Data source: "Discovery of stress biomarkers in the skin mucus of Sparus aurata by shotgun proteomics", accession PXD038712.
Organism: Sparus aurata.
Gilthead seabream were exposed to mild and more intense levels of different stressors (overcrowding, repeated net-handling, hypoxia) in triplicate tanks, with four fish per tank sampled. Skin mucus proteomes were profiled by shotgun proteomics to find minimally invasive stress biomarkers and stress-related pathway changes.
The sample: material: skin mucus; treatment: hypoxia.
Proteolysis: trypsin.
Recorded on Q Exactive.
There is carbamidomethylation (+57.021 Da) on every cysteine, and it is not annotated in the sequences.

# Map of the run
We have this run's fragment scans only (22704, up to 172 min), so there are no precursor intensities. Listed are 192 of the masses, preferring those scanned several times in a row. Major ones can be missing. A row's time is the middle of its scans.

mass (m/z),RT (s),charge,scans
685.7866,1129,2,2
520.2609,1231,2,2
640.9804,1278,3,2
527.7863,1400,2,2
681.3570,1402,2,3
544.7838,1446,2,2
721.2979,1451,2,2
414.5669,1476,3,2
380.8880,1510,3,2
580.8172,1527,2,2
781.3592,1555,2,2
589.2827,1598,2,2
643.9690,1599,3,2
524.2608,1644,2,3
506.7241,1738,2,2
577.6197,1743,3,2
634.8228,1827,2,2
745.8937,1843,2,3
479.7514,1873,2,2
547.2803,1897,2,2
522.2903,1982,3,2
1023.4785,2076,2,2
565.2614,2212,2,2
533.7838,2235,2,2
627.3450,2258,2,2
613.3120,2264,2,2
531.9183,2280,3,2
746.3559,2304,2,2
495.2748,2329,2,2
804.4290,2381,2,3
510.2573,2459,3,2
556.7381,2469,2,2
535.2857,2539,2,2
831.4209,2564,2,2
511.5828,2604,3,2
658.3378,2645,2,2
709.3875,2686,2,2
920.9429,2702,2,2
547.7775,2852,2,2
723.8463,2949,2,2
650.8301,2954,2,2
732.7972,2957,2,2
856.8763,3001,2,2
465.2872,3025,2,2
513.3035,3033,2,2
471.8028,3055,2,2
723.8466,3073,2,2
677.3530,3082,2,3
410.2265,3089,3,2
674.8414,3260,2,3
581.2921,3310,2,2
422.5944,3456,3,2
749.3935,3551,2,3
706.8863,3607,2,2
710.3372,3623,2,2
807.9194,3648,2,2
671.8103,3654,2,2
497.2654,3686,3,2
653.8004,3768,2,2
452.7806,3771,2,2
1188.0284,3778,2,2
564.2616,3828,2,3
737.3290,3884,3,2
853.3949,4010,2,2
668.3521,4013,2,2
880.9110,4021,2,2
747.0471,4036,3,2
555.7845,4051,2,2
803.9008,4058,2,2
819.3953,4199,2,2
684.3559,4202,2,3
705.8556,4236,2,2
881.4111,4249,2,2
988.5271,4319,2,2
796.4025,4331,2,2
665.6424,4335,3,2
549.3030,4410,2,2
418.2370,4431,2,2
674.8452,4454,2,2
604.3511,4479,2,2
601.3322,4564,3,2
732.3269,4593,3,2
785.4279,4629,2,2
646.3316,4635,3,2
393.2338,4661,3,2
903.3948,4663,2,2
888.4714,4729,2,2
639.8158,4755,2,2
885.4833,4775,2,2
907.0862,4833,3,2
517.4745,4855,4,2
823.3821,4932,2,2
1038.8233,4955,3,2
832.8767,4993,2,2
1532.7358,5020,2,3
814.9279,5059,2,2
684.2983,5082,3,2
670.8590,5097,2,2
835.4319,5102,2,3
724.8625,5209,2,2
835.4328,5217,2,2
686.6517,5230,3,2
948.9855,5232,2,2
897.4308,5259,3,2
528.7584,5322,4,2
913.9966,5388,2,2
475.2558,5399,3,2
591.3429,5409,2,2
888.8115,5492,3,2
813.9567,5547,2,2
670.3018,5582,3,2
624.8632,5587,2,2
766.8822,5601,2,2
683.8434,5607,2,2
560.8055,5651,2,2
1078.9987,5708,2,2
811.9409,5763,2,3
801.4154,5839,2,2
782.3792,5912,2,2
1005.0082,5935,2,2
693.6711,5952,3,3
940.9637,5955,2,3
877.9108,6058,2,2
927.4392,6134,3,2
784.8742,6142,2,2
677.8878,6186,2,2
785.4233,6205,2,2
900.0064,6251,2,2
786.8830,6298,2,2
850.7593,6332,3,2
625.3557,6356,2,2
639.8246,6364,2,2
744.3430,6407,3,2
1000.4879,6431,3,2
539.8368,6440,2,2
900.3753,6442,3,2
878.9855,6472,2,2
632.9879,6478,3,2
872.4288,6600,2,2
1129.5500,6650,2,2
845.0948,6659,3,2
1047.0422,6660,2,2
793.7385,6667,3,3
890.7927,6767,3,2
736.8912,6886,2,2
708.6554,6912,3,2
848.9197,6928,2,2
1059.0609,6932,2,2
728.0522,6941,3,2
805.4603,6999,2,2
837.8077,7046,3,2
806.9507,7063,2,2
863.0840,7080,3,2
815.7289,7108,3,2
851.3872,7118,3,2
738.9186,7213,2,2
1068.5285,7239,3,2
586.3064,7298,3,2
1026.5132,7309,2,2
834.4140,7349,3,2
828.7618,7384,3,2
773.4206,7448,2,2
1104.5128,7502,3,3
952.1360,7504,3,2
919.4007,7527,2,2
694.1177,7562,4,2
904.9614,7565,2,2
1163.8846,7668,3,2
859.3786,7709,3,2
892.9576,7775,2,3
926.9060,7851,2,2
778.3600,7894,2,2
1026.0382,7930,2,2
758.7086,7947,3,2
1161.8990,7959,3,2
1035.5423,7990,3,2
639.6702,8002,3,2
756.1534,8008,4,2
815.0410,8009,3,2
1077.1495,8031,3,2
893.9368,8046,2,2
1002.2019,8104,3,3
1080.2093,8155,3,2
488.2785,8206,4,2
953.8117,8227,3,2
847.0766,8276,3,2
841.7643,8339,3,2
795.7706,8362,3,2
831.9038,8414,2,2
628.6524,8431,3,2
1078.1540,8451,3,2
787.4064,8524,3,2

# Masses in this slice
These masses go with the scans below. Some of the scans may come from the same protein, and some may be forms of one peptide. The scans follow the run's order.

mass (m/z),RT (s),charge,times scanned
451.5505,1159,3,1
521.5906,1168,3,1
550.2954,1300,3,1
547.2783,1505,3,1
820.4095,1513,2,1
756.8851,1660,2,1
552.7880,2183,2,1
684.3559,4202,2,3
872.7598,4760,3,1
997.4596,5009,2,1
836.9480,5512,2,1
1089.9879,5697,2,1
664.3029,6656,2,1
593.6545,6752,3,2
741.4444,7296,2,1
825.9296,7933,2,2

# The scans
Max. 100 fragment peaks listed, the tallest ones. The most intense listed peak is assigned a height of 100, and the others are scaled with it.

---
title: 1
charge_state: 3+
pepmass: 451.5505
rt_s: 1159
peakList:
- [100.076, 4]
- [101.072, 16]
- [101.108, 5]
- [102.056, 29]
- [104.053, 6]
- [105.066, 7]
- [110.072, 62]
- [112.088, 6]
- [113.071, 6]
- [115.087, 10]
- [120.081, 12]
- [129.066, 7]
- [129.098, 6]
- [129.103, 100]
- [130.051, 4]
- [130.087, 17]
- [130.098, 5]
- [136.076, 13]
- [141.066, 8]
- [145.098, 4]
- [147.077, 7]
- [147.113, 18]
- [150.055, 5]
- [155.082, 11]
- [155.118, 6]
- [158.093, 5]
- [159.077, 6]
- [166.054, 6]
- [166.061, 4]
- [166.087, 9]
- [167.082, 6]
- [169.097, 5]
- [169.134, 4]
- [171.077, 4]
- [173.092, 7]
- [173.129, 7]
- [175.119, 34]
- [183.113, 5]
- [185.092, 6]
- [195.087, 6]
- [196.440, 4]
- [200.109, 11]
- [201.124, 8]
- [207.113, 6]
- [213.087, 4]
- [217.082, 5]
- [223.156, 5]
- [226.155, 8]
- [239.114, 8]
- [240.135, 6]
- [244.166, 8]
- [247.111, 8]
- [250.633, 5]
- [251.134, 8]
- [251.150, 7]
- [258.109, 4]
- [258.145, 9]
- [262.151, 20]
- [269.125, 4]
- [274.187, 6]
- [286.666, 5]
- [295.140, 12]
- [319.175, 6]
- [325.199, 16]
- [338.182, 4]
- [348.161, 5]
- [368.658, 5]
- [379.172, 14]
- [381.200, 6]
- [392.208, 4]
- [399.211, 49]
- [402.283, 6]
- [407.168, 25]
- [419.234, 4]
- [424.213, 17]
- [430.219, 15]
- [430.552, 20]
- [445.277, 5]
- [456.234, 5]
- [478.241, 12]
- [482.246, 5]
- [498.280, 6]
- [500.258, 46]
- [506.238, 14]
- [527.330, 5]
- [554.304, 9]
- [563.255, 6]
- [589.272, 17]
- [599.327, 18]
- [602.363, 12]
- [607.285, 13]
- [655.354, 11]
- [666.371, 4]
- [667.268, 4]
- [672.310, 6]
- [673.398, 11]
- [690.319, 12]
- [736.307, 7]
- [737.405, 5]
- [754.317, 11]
Peaks accounted for:
y1	175.12
y2	262.15
y3	399.21
y3++	200.11
y4	500.26
y4++	250.63
y5	599.33
y7++	424.21
b4	407.17
b5	506.24
b6	607.29
b7	754.32
y1-NH3	158.09
y3-H2O	381.20
y4-H2O	482.25
y7-CH4SO++	392.21
b6-H2O	589.27
b6-H2O++	295.14
b7-CH4SO	690.32
b7-H2O	736.31
b7-H2O++	368.66
a2	141.07
a4	379.17
a5	478.24
precursor-CH4SO+++	430.22
int THV	338.18
int VTM(+15.99)	348.16
immonium Q	101.07
immonium M	104.05
immonium H	110.07
immonium R-NH3	112.09
precursor-CH4SO+++ isotope	430.55
Candidates, best first:
1) (-17.03)-QGTHVTM(+15.99)VTHSR	almost certain
Protein: Pyruvate dehydrogenase E1 component subunit beta (PDHB, A0A671XX00)

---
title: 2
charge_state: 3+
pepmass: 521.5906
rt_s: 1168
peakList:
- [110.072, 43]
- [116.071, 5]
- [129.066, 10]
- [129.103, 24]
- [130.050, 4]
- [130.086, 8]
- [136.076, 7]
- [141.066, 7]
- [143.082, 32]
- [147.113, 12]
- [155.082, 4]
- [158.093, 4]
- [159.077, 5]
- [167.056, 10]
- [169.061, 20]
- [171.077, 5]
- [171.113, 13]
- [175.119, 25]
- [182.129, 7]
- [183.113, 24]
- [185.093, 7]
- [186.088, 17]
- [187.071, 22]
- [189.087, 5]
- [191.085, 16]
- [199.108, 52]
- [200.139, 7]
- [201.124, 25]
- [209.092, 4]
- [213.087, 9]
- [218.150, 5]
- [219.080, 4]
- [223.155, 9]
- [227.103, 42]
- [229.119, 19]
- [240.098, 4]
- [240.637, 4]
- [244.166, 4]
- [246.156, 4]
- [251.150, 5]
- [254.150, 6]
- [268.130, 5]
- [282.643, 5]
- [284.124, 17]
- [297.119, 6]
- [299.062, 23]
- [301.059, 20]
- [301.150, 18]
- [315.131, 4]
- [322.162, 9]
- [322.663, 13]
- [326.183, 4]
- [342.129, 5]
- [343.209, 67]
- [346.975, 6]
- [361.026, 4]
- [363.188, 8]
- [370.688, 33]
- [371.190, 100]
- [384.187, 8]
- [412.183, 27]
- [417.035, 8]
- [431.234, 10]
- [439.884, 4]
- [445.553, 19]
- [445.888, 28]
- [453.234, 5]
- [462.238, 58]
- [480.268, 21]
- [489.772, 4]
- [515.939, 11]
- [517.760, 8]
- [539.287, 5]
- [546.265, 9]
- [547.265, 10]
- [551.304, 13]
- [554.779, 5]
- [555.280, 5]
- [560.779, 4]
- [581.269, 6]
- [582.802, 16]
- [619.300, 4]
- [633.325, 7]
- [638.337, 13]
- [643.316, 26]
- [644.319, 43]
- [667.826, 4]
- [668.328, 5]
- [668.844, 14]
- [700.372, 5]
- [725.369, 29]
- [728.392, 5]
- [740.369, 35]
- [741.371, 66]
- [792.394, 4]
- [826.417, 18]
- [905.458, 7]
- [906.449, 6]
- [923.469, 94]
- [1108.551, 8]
Peaks accounted for:
y1	175.12
y2	246.16
y3	343.21
y4	480.27
y4++	240.64
y5	551.30
y6	638.34
y7	725.37
y7++	363.19
y8	826.42
y9	923.47
y9++	462.24
y11	1108.55
y11++	554.78
y12++	619.30
y13++	667.83
y13+++	445.55
b2	229.12
y1-NH3	158.09
y3-NH3	326.18
y9-H2O	905.46
y9-NH3	906.45
y9-H2O++	453.23
y10-NH3++	517.76
y11-NH3++	546.27
a2	201.12
int PEG	284.12
int EGQ-H2O	297.12
int EGQ	315.13
int DPE	342.13
int GQPT	384.19
int PEGQ	412.18
int PTSSAH	581.27
immonium H	110.07
y13+++ isotope	445.89
y11++ isotope	555.28
y13++ isotope	668.33
Candidates, best first:
1) IDPEGQPTSSAHPAR	almost certain
Protein: H/ACA ribonucleoprotein complex subunit 3 (NOP10, A0A671W3M4)

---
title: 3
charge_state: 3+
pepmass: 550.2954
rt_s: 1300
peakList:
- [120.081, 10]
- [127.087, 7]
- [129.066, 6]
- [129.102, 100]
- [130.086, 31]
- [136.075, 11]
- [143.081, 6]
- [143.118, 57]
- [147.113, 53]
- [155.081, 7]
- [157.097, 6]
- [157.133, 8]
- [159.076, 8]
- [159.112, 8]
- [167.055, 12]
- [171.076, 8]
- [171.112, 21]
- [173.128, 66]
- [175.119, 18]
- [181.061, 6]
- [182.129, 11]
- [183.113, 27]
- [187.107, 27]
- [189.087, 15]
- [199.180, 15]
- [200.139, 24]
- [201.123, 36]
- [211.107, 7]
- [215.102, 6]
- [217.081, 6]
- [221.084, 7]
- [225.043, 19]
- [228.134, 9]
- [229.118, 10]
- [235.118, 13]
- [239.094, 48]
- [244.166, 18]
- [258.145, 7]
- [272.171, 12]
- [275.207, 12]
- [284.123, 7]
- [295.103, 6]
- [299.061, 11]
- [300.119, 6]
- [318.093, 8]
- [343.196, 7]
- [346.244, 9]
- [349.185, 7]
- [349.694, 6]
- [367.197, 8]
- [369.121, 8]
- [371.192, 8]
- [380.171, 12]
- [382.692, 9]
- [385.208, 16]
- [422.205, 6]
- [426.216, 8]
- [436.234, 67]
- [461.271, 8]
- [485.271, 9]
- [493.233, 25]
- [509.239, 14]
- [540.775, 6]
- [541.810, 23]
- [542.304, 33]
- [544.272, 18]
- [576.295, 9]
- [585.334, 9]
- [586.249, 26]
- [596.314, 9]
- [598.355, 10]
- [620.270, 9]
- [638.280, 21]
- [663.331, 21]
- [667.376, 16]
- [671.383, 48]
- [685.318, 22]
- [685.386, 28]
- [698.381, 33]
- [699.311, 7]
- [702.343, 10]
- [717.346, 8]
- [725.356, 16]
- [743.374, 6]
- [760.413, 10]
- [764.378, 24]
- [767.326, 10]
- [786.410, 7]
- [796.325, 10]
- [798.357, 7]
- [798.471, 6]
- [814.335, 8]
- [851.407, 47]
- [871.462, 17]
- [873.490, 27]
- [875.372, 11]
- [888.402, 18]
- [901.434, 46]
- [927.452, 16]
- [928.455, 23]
Peaks accounted for:
y1	147.11
y2	275.21
y3	346.24
y4	461.27
y5	576.30
y6	663.33
y7	764.38
y7++	382.69
y8	851.41
b4	485.27
b5	598.36
b6	685.39
b6++	343.20
b7	798.47
y1-H2O	129.10
y1-NH3	130.09
b6-H2O	667.38
b14-NH3++	743.37
Candidates, best first:
1) KVQELSISTSDDAKK	almost certain
Protein: Hsp90 co-chaperone Cdc37 (CDC37, A0A671V4U5)

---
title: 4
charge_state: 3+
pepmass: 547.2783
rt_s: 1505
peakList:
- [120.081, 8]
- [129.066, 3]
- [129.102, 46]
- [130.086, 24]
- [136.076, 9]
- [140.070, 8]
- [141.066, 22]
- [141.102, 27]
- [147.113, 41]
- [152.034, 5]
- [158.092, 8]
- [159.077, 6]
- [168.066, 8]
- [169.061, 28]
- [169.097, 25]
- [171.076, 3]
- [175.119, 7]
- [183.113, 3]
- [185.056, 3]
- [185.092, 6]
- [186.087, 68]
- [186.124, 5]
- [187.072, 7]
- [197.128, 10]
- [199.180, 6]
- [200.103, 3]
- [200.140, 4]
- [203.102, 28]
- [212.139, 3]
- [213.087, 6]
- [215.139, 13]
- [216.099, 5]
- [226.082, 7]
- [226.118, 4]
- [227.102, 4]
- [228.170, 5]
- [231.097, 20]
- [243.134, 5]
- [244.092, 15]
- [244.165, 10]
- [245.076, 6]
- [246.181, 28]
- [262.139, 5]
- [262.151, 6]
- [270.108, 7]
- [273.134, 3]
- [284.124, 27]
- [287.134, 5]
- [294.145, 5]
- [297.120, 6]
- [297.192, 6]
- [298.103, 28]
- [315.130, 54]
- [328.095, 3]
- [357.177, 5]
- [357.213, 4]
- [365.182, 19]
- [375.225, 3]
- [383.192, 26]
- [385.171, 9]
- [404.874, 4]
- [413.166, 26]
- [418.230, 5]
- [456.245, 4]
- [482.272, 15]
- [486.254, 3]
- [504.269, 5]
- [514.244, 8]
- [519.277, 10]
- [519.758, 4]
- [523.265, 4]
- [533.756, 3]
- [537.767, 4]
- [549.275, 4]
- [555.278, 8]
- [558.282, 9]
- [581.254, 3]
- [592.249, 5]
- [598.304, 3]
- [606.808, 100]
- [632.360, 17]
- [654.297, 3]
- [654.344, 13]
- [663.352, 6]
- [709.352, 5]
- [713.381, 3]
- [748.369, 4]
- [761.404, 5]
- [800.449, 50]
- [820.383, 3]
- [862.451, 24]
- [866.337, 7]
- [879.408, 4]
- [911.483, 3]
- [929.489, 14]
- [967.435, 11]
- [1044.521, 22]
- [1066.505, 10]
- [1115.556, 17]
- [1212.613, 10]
Peaks accounted for:
y1	147.11
y2	246.18
y3	375.23
y4	504.27
y5	632.36
y7	800.45
y8	929.49
y9	1044.52
y10	1115.56
y10++	558.28
y11	1212.61
y11++	606.81
y12++	663.35
b2	186.09
b3	315.13
y1-H2O	129.10
y1-NH3	130.09
y2-H2O	228.17
y3-H2O	357.21
y4-H2O	486.25
y8-H2O	911.48
y8-H2O++	456.25
y10-H2O++	549.28
y12-H2O++	654.34
b2-NH3	169.06
b3-H2O	297.12
b3-NH3	298.10
a2	158.09
a3	287.13
int PA-CO	141.10
int AD-CO	159.08
int PA	169.10
int AD	187.07
int AK	200.14
int EI-CO	215.14
int NE-CO	216.10
int NE-H2O	226.08
int EP	227.10
int EI	243.13
int NE	244.09
int DE	245.08
int PAD	284.12
int PAK	297.19
int NEI	357.18
int PADE	413.17
int PAKEE	555.28
int PADEPA	581.25
Candidates, best first:
1) ANEIPADEPAKEEVK	almost certain
Protein: Thioredoxin domain-containing protein 5 (TXNDC5, A0A671VP65)

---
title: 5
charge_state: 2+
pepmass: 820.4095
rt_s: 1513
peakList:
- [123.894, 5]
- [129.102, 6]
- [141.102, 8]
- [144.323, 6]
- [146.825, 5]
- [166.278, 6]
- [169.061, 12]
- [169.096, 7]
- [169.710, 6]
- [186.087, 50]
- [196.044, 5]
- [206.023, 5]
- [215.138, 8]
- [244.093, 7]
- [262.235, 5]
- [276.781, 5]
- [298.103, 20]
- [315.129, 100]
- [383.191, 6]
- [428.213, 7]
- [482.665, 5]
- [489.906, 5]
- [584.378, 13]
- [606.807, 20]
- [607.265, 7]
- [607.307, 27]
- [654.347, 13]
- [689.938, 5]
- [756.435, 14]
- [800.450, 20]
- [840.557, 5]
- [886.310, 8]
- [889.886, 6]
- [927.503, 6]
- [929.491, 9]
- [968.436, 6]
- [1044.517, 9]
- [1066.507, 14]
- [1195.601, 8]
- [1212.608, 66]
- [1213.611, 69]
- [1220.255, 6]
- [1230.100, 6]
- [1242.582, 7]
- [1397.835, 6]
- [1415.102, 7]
The same neutral mass as scan 4, in a different charge state and at about the same time. The peaks in common include that scan's b2, b3, y7, y8, y9, y11 and y11++.
Peaks accounted for:
y7	800.45
y8	929.49
y9	1044.52
y11	1212.61
y11++	606.81
b2	186.09
b3	315.13
b4	428.21
y1-H2O	129.10
y12-H2O++	654.35
b2-NH3	169.06
b3-NH3	298.10
int PA-CO	141.10
int PA	169.10
int NE	244.09
y11++ isotope	607.31
y11 isotope	1213.61
Candidates, best first:
1) ANEIPADEPAKEEVK	highly likely
Protein: Thioredoxin domain-containing protein 5 (TXNDC5, A0A671VP65)

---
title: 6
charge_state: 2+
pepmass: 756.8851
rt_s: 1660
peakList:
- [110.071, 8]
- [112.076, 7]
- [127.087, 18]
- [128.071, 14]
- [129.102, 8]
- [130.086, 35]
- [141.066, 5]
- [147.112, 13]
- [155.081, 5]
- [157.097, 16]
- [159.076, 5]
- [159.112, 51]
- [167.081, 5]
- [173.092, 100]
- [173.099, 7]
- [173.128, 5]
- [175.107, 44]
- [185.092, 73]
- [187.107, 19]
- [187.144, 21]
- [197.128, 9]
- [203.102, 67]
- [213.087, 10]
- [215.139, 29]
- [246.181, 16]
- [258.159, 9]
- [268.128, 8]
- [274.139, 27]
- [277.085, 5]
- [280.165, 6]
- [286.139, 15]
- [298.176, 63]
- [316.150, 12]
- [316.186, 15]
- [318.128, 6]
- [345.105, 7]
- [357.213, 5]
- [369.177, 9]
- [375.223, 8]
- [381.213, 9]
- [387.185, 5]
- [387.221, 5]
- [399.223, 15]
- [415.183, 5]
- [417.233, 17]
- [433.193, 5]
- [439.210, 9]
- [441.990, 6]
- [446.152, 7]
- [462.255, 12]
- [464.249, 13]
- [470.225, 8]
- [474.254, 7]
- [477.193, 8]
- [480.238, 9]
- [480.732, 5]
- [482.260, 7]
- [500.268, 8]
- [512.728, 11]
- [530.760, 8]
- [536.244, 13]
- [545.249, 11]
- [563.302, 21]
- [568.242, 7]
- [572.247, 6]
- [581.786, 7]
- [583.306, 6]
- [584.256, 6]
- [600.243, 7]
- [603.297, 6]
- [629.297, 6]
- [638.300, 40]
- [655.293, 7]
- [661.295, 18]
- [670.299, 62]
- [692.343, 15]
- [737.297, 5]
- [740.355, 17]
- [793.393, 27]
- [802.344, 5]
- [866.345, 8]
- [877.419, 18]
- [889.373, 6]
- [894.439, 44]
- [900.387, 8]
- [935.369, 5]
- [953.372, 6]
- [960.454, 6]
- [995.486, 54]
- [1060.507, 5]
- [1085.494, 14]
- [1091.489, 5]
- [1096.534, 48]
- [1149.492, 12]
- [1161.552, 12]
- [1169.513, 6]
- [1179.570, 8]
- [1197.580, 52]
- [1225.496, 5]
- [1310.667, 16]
Peaks accounted for:
y1	147.11
y2	246.18
y3	375.22
y4	462.26
y5	563.30
y6	692.34
y7	793.39
y8	894.44
y9	995.49
y10	1096.53
y11	1197.58
y12	1310.67
b2	203.10
b3	316.19
b4	417.23
y1-H2O	129.10
y1-NH3	130.09
y3-H2O	357.21
y8-NH3	877.42
y8-NH3++	439.21
y11-H2O	1179.57
b2-H2O	185.09
b3-H2O	298.18
b4-H2O	399.22
b5-H2O	500.27
a2	175.11
int TI-CO	187.14
int TI-H2O	197.13
int TI	215.14
int SEV	316.15
int ETS	318.13
int TTTE	433.19
Candidates, best first:
1) TTITTTTTETSEVK	more likely than not

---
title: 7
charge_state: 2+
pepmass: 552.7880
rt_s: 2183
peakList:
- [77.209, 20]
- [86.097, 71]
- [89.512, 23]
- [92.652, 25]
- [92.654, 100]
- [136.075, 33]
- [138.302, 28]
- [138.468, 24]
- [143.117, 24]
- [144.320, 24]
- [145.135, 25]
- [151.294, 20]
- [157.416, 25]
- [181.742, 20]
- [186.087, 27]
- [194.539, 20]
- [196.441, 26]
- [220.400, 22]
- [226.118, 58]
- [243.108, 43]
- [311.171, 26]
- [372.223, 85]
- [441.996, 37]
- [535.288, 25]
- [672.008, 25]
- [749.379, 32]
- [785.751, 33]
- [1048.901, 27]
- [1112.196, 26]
Peaks accounted for:
y3	372.22
y4	535.29
y6	749.38
b2	186.09
b3	243.11
immonium L/I	86.10
immonium Y	136.08
Candidates, best first:
1) ANGIDVYPQK	almost certain
Protein: Septin 9a (SEPTIN9, A0A671XAH9)

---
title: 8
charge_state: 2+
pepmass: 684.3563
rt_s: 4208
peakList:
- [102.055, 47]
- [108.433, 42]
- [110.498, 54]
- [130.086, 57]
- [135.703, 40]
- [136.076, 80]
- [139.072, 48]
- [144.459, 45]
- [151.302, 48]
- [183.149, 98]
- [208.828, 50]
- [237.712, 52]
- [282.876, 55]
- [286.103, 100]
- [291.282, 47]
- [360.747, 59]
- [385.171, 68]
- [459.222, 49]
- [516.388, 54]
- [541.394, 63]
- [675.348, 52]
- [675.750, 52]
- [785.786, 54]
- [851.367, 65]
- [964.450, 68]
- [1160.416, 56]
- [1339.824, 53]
Peaks accounted for: none
Candidates, best first: unassigned

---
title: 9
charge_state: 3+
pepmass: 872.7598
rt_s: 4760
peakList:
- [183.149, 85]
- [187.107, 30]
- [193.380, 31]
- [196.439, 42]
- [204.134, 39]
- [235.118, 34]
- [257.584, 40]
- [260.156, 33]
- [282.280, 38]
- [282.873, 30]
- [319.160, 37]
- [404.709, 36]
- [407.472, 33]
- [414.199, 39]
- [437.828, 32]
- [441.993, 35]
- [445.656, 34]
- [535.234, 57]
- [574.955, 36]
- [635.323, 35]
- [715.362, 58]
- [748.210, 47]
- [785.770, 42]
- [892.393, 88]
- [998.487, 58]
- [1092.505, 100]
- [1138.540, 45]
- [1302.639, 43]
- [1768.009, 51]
Peaks accounted for:
y2	204.13
y3	319.16
y5	535.23
y8	892.39
y10	1092.51
y12	1302.64
b11	998.49
y2-NH3	187.11
b5-H2O	414.20
b13-H2O	1138.54
Candidates, best first:
1) ASSSVSIAHSASATGPISIDEIDTDGK	highly likely
Protein: Lamin B1 (LMNB1, A0A671VN47)

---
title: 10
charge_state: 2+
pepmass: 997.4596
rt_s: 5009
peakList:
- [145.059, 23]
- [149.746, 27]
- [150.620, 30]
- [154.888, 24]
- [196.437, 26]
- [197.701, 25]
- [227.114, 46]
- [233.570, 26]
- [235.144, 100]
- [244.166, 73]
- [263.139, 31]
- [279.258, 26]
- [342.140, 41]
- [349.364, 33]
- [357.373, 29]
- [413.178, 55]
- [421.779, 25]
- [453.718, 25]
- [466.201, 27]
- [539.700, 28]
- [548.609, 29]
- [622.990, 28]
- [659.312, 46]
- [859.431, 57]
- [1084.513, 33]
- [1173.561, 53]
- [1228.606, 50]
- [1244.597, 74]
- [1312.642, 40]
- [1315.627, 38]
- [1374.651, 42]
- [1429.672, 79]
Peaks accounted for:
y2	227.11
y3	342.14
y4	413.18
y6	659.31
y8	859.43
y11	1173.56
y12	1244.60
y13	1315.63
y15	1429.67
b2	263.14
y10-H2O	1084.51
a2	235.14
int SG	145.06
Candidates, best first:
1) YVSSGAGGAAAQDSLFVADHA	highly likely
Protein: Fructose-bisphosphate aldolase (ALDOA, A0A671VEZ0)

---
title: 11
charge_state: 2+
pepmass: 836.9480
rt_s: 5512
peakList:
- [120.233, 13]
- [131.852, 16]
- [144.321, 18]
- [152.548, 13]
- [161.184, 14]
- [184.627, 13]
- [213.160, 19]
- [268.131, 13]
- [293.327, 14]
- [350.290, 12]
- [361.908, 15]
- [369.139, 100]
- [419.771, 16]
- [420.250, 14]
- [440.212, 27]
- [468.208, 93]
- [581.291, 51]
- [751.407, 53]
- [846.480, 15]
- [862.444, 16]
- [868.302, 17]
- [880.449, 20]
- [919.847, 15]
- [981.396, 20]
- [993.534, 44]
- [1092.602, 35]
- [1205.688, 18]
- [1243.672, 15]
Peaks accounted for:
y6	751.41
y7	880.45
y8	993.53
y9	1092.60
y10	1205.69
b3	369.14
b4	468.21
b5	581.29
y7-H2O	862.44
a4	440.21
int VL	213.16
Candidates, best first:
1) (-17.03)-QEQVLVLEPQHELK	highly likely
Protein: VAMP associated protein B and C (VAPB, A0A671VWK3)

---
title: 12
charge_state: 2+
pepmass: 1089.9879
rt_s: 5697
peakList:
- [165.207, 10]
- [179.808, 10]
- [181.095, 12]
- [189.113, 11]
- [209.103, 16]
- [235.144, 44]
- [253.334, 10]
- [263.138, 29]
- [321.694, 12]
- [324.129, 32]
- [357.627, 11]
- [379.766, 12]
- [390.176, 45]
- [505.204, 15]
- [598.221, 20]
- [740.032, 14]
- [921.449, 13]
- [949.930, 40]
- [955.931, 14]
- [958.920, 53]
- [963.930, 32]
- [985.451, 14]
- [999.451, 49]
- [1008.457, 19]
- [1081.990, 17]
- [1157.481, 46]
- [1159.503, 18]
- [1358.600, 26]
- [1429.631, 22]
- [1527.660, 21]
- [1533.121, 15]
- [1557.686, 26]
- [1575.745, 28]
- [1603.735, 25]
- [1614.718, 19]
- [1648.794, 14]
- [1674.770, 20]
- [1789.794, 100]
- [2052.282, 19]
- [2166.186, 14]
Relative to scan 10, the neutral mass is about 185.06 Da heavier. Recurring here: scan 10's b2. Moved by the same mass: scan 10's y11 to 1358.60 (y12 here), y12 to 1429.63 (y13 here), y15 to 1614.72 (y16 here).
Peaks accounted for:
y3	390.18
y4	505.20
y10	1159.50
y12	1358.60
y13	1429.63
y15	1557.69
y16	1614.72
y20++	958.92
y21++	1008.46
b2	263.14
b13	1157.48
b17	1603.74
b18	1674.77
b19	1789.79
b20++	963.93
b21++	999.45
a2	235.14
a17	1575.75
int HA	209.10
int ADH	324.13
Candidates, best first:
1) YVSSGAGGAAAQDSLFVADHAY plus a sodium ion in place of a proton (+21.982 Da), site not determined	highly likely
Protein: Fructose-bisphosphate aldolase (ALDOA, A0A671VEZ0)

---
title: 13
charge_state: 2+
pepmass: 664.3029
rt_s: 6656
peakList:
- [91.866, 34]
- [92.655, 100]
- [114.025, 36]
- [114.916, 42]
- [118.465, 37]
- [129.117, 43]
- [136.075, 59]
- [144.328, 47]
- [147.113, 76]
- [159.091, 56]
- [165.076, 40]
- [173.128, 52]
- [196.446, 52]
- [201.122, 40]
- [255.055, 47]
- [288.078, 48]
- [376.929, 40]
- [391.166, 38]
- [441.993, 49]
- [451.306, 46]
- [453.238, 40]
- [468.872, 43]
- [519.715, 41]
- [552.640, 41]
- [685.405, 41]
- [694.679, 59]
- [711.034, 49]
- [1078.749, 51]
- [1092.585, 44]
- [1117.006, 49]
Peaks accounted for: none
Candidates, best first: unassigned

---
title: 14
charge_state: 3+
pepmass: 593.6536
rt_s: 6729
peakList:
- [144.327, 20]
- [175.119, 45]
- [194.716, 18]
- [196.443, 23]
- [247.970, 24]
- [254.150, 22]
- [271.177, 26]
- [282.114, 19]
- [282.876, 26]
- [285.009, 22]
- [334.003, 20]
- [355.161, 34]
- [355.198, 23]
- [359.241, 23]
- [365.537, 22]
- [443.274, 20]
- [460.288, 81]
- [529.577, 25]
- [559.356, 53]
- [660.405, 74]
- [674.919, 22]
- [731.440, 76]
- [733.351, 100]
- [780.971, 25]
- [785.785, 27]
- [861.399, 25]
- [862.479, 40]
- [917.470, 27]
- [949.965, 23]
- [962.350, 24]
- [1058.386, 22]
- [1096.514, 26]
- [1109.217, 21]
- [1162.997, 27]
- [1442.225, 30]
Peaks accounted for:
y1	175.12
y3	359.24
y4	460.29
y5	559.36
y6	660.41
y7	731.44
y8	862.48
b6	733.35
b8	917.47
y2-NH3	271.18
int PQE	355.16
Candidates, best first:
1) KYSPQEIAMATVTALR	almost certain
Protein: Fructose-bisphosphate aldolase (ALDOA, A0A671VEZ0)

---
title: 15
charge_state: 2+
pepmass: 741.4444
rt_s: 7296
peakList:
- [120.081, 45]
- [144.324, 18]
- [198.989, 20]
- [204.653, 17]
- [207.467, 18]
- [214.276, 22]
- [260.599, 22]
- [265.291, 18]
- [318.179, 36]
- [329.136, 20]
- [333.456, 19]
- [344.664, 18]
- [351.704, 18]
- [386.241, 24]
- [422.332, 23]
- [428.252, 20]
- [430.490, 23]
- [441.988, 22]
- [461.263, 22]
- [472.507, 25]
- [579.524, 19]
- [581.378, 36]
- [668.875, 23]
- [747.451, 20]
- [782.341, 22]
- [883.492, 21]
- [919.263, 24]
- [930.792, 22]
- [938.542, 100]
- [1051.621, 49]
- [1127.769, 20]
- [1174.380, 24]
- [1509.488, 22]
Peaks accounted for:
y5	581.38
y8	938.54
y9	1051.62
b3	318.18
y8-NH3++	461.26
b8-H2O	883.49
immonium F	120.08
Candidates, best first:
1) FGLLLTQQPRPVL	highly likely
Protein: H/ACA ribonucleoprotein complex subunit 3 (NOP10, A0A671W3M4)

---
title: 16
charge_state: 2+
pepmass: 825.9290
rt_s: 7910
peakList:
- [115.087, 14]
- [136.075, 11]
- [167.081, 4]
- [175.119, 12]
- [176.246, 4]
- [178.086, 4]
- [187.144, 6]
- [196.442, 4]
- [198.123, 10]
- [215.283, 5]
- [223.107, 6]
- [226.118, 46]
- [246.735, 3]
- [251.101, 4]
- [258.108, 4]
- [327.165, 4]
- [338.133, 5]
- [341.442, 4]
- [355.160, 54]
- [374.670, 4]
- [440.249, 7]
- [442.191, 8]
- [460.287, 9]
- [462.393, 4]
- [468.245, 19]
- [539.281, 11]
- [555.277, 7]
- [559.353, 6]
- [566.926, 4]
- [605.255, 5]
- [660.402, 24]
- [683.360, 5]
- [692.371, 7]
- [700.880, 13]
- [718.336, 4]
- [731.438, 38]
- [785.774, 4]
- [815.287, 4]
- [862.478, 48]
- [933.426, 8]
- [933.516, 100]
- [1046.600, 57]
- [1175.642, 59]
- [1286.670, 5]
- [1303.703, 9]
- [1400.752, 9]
Compared with scan 14, this peptide measures about 128.10 Da lighter. Shared peaks include scan 14's y1, y4, y5, y6, y7 and y8. Moved by the same mass: scan 14's b6 to 605.26 (b5 here).
Peaks accounted for:
y1	175.12
y4	460.29
y5	559.35
y6	660.40
y7	731.44
y8	862.48
y9	933.52
y10	1046.60
y11	1175.64
y12	1303.70
y13	1400.75
y13++	700.88
b2	251.10
b5	605.26
b6	718.34
y12-NH3	1286.67
y13-NH3++	692.37
a2	223.11
int PQ-CO	198.12
int PQ	226.12
int QE	258.11
int PQE	355.16
int SPQE	442.19
int PQEI	468.25
int PQEIA	539.28
immonium Y	136.08
Candidates, best first:
1) YSPQEIAMATVTALR	almost certain
Protein: Fructose-bisphosphate aldolase (ALDOA, A0A671VEZ0)

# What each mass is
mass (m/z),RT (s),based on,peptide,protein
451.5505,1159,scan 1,(-17.03)-QGTHVTM(+15.99)VTHSR,PDHB
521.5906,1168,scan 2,IDPEGQPTSSAHPAR,NOP10
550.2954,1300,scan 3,KVQELSISTSDDAKK,CDC37
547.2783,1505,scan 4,ANEIPADEPAKEEVK,TXNDC5
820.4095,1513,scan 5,ANEIPADEPAKEEVK,TXNDC5
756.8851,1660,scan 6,TTITTTTTETSEVK (uncertain),-
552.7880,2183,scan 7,ANGIDVYPQK,SEPTIN9
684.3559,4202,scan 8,not assigned,-
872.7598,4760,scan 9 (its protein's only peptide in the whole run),ASSSVSIAHSASATGPISIDEIDTDGK,LMNB1 (rests on one peptide)
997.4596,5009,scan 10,YVSSGAGGAAAQDSLFVADHA,ALDOA
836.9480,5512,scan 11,(-17.03)-QEQVLVLEPQHELK,VAPB
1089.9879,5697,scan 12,YVSSGAGGAAAQDSLFVADHAY with a sodium ion in place of a proton (+21.982 Da) (unlocalised),ALDOA
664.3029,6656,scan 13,not assigned,-
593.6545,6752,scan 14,KYSPQEIAMATVTALR,ALDOA
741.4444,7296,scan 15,FGLLLTQQPRPVL,NOP10
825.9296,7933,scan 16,YSPQEIAMATVTALR,ALDOA

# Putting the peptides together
- Scans 2 and 15: 2 peptides of H/ACA ribonucleoprotein complex subunit 3 (NOP10, A0A671W3M4). These scans cover residues 20-34 and 52-64 of its 64 residues.
- Scans 10, 12, 14 and 16: 4 peptides of Fructose-bisphosphate aldolase (ALDOA, A0A671VEZ0). These scans cover residues 243-258 and 343-364 of its 364 residues.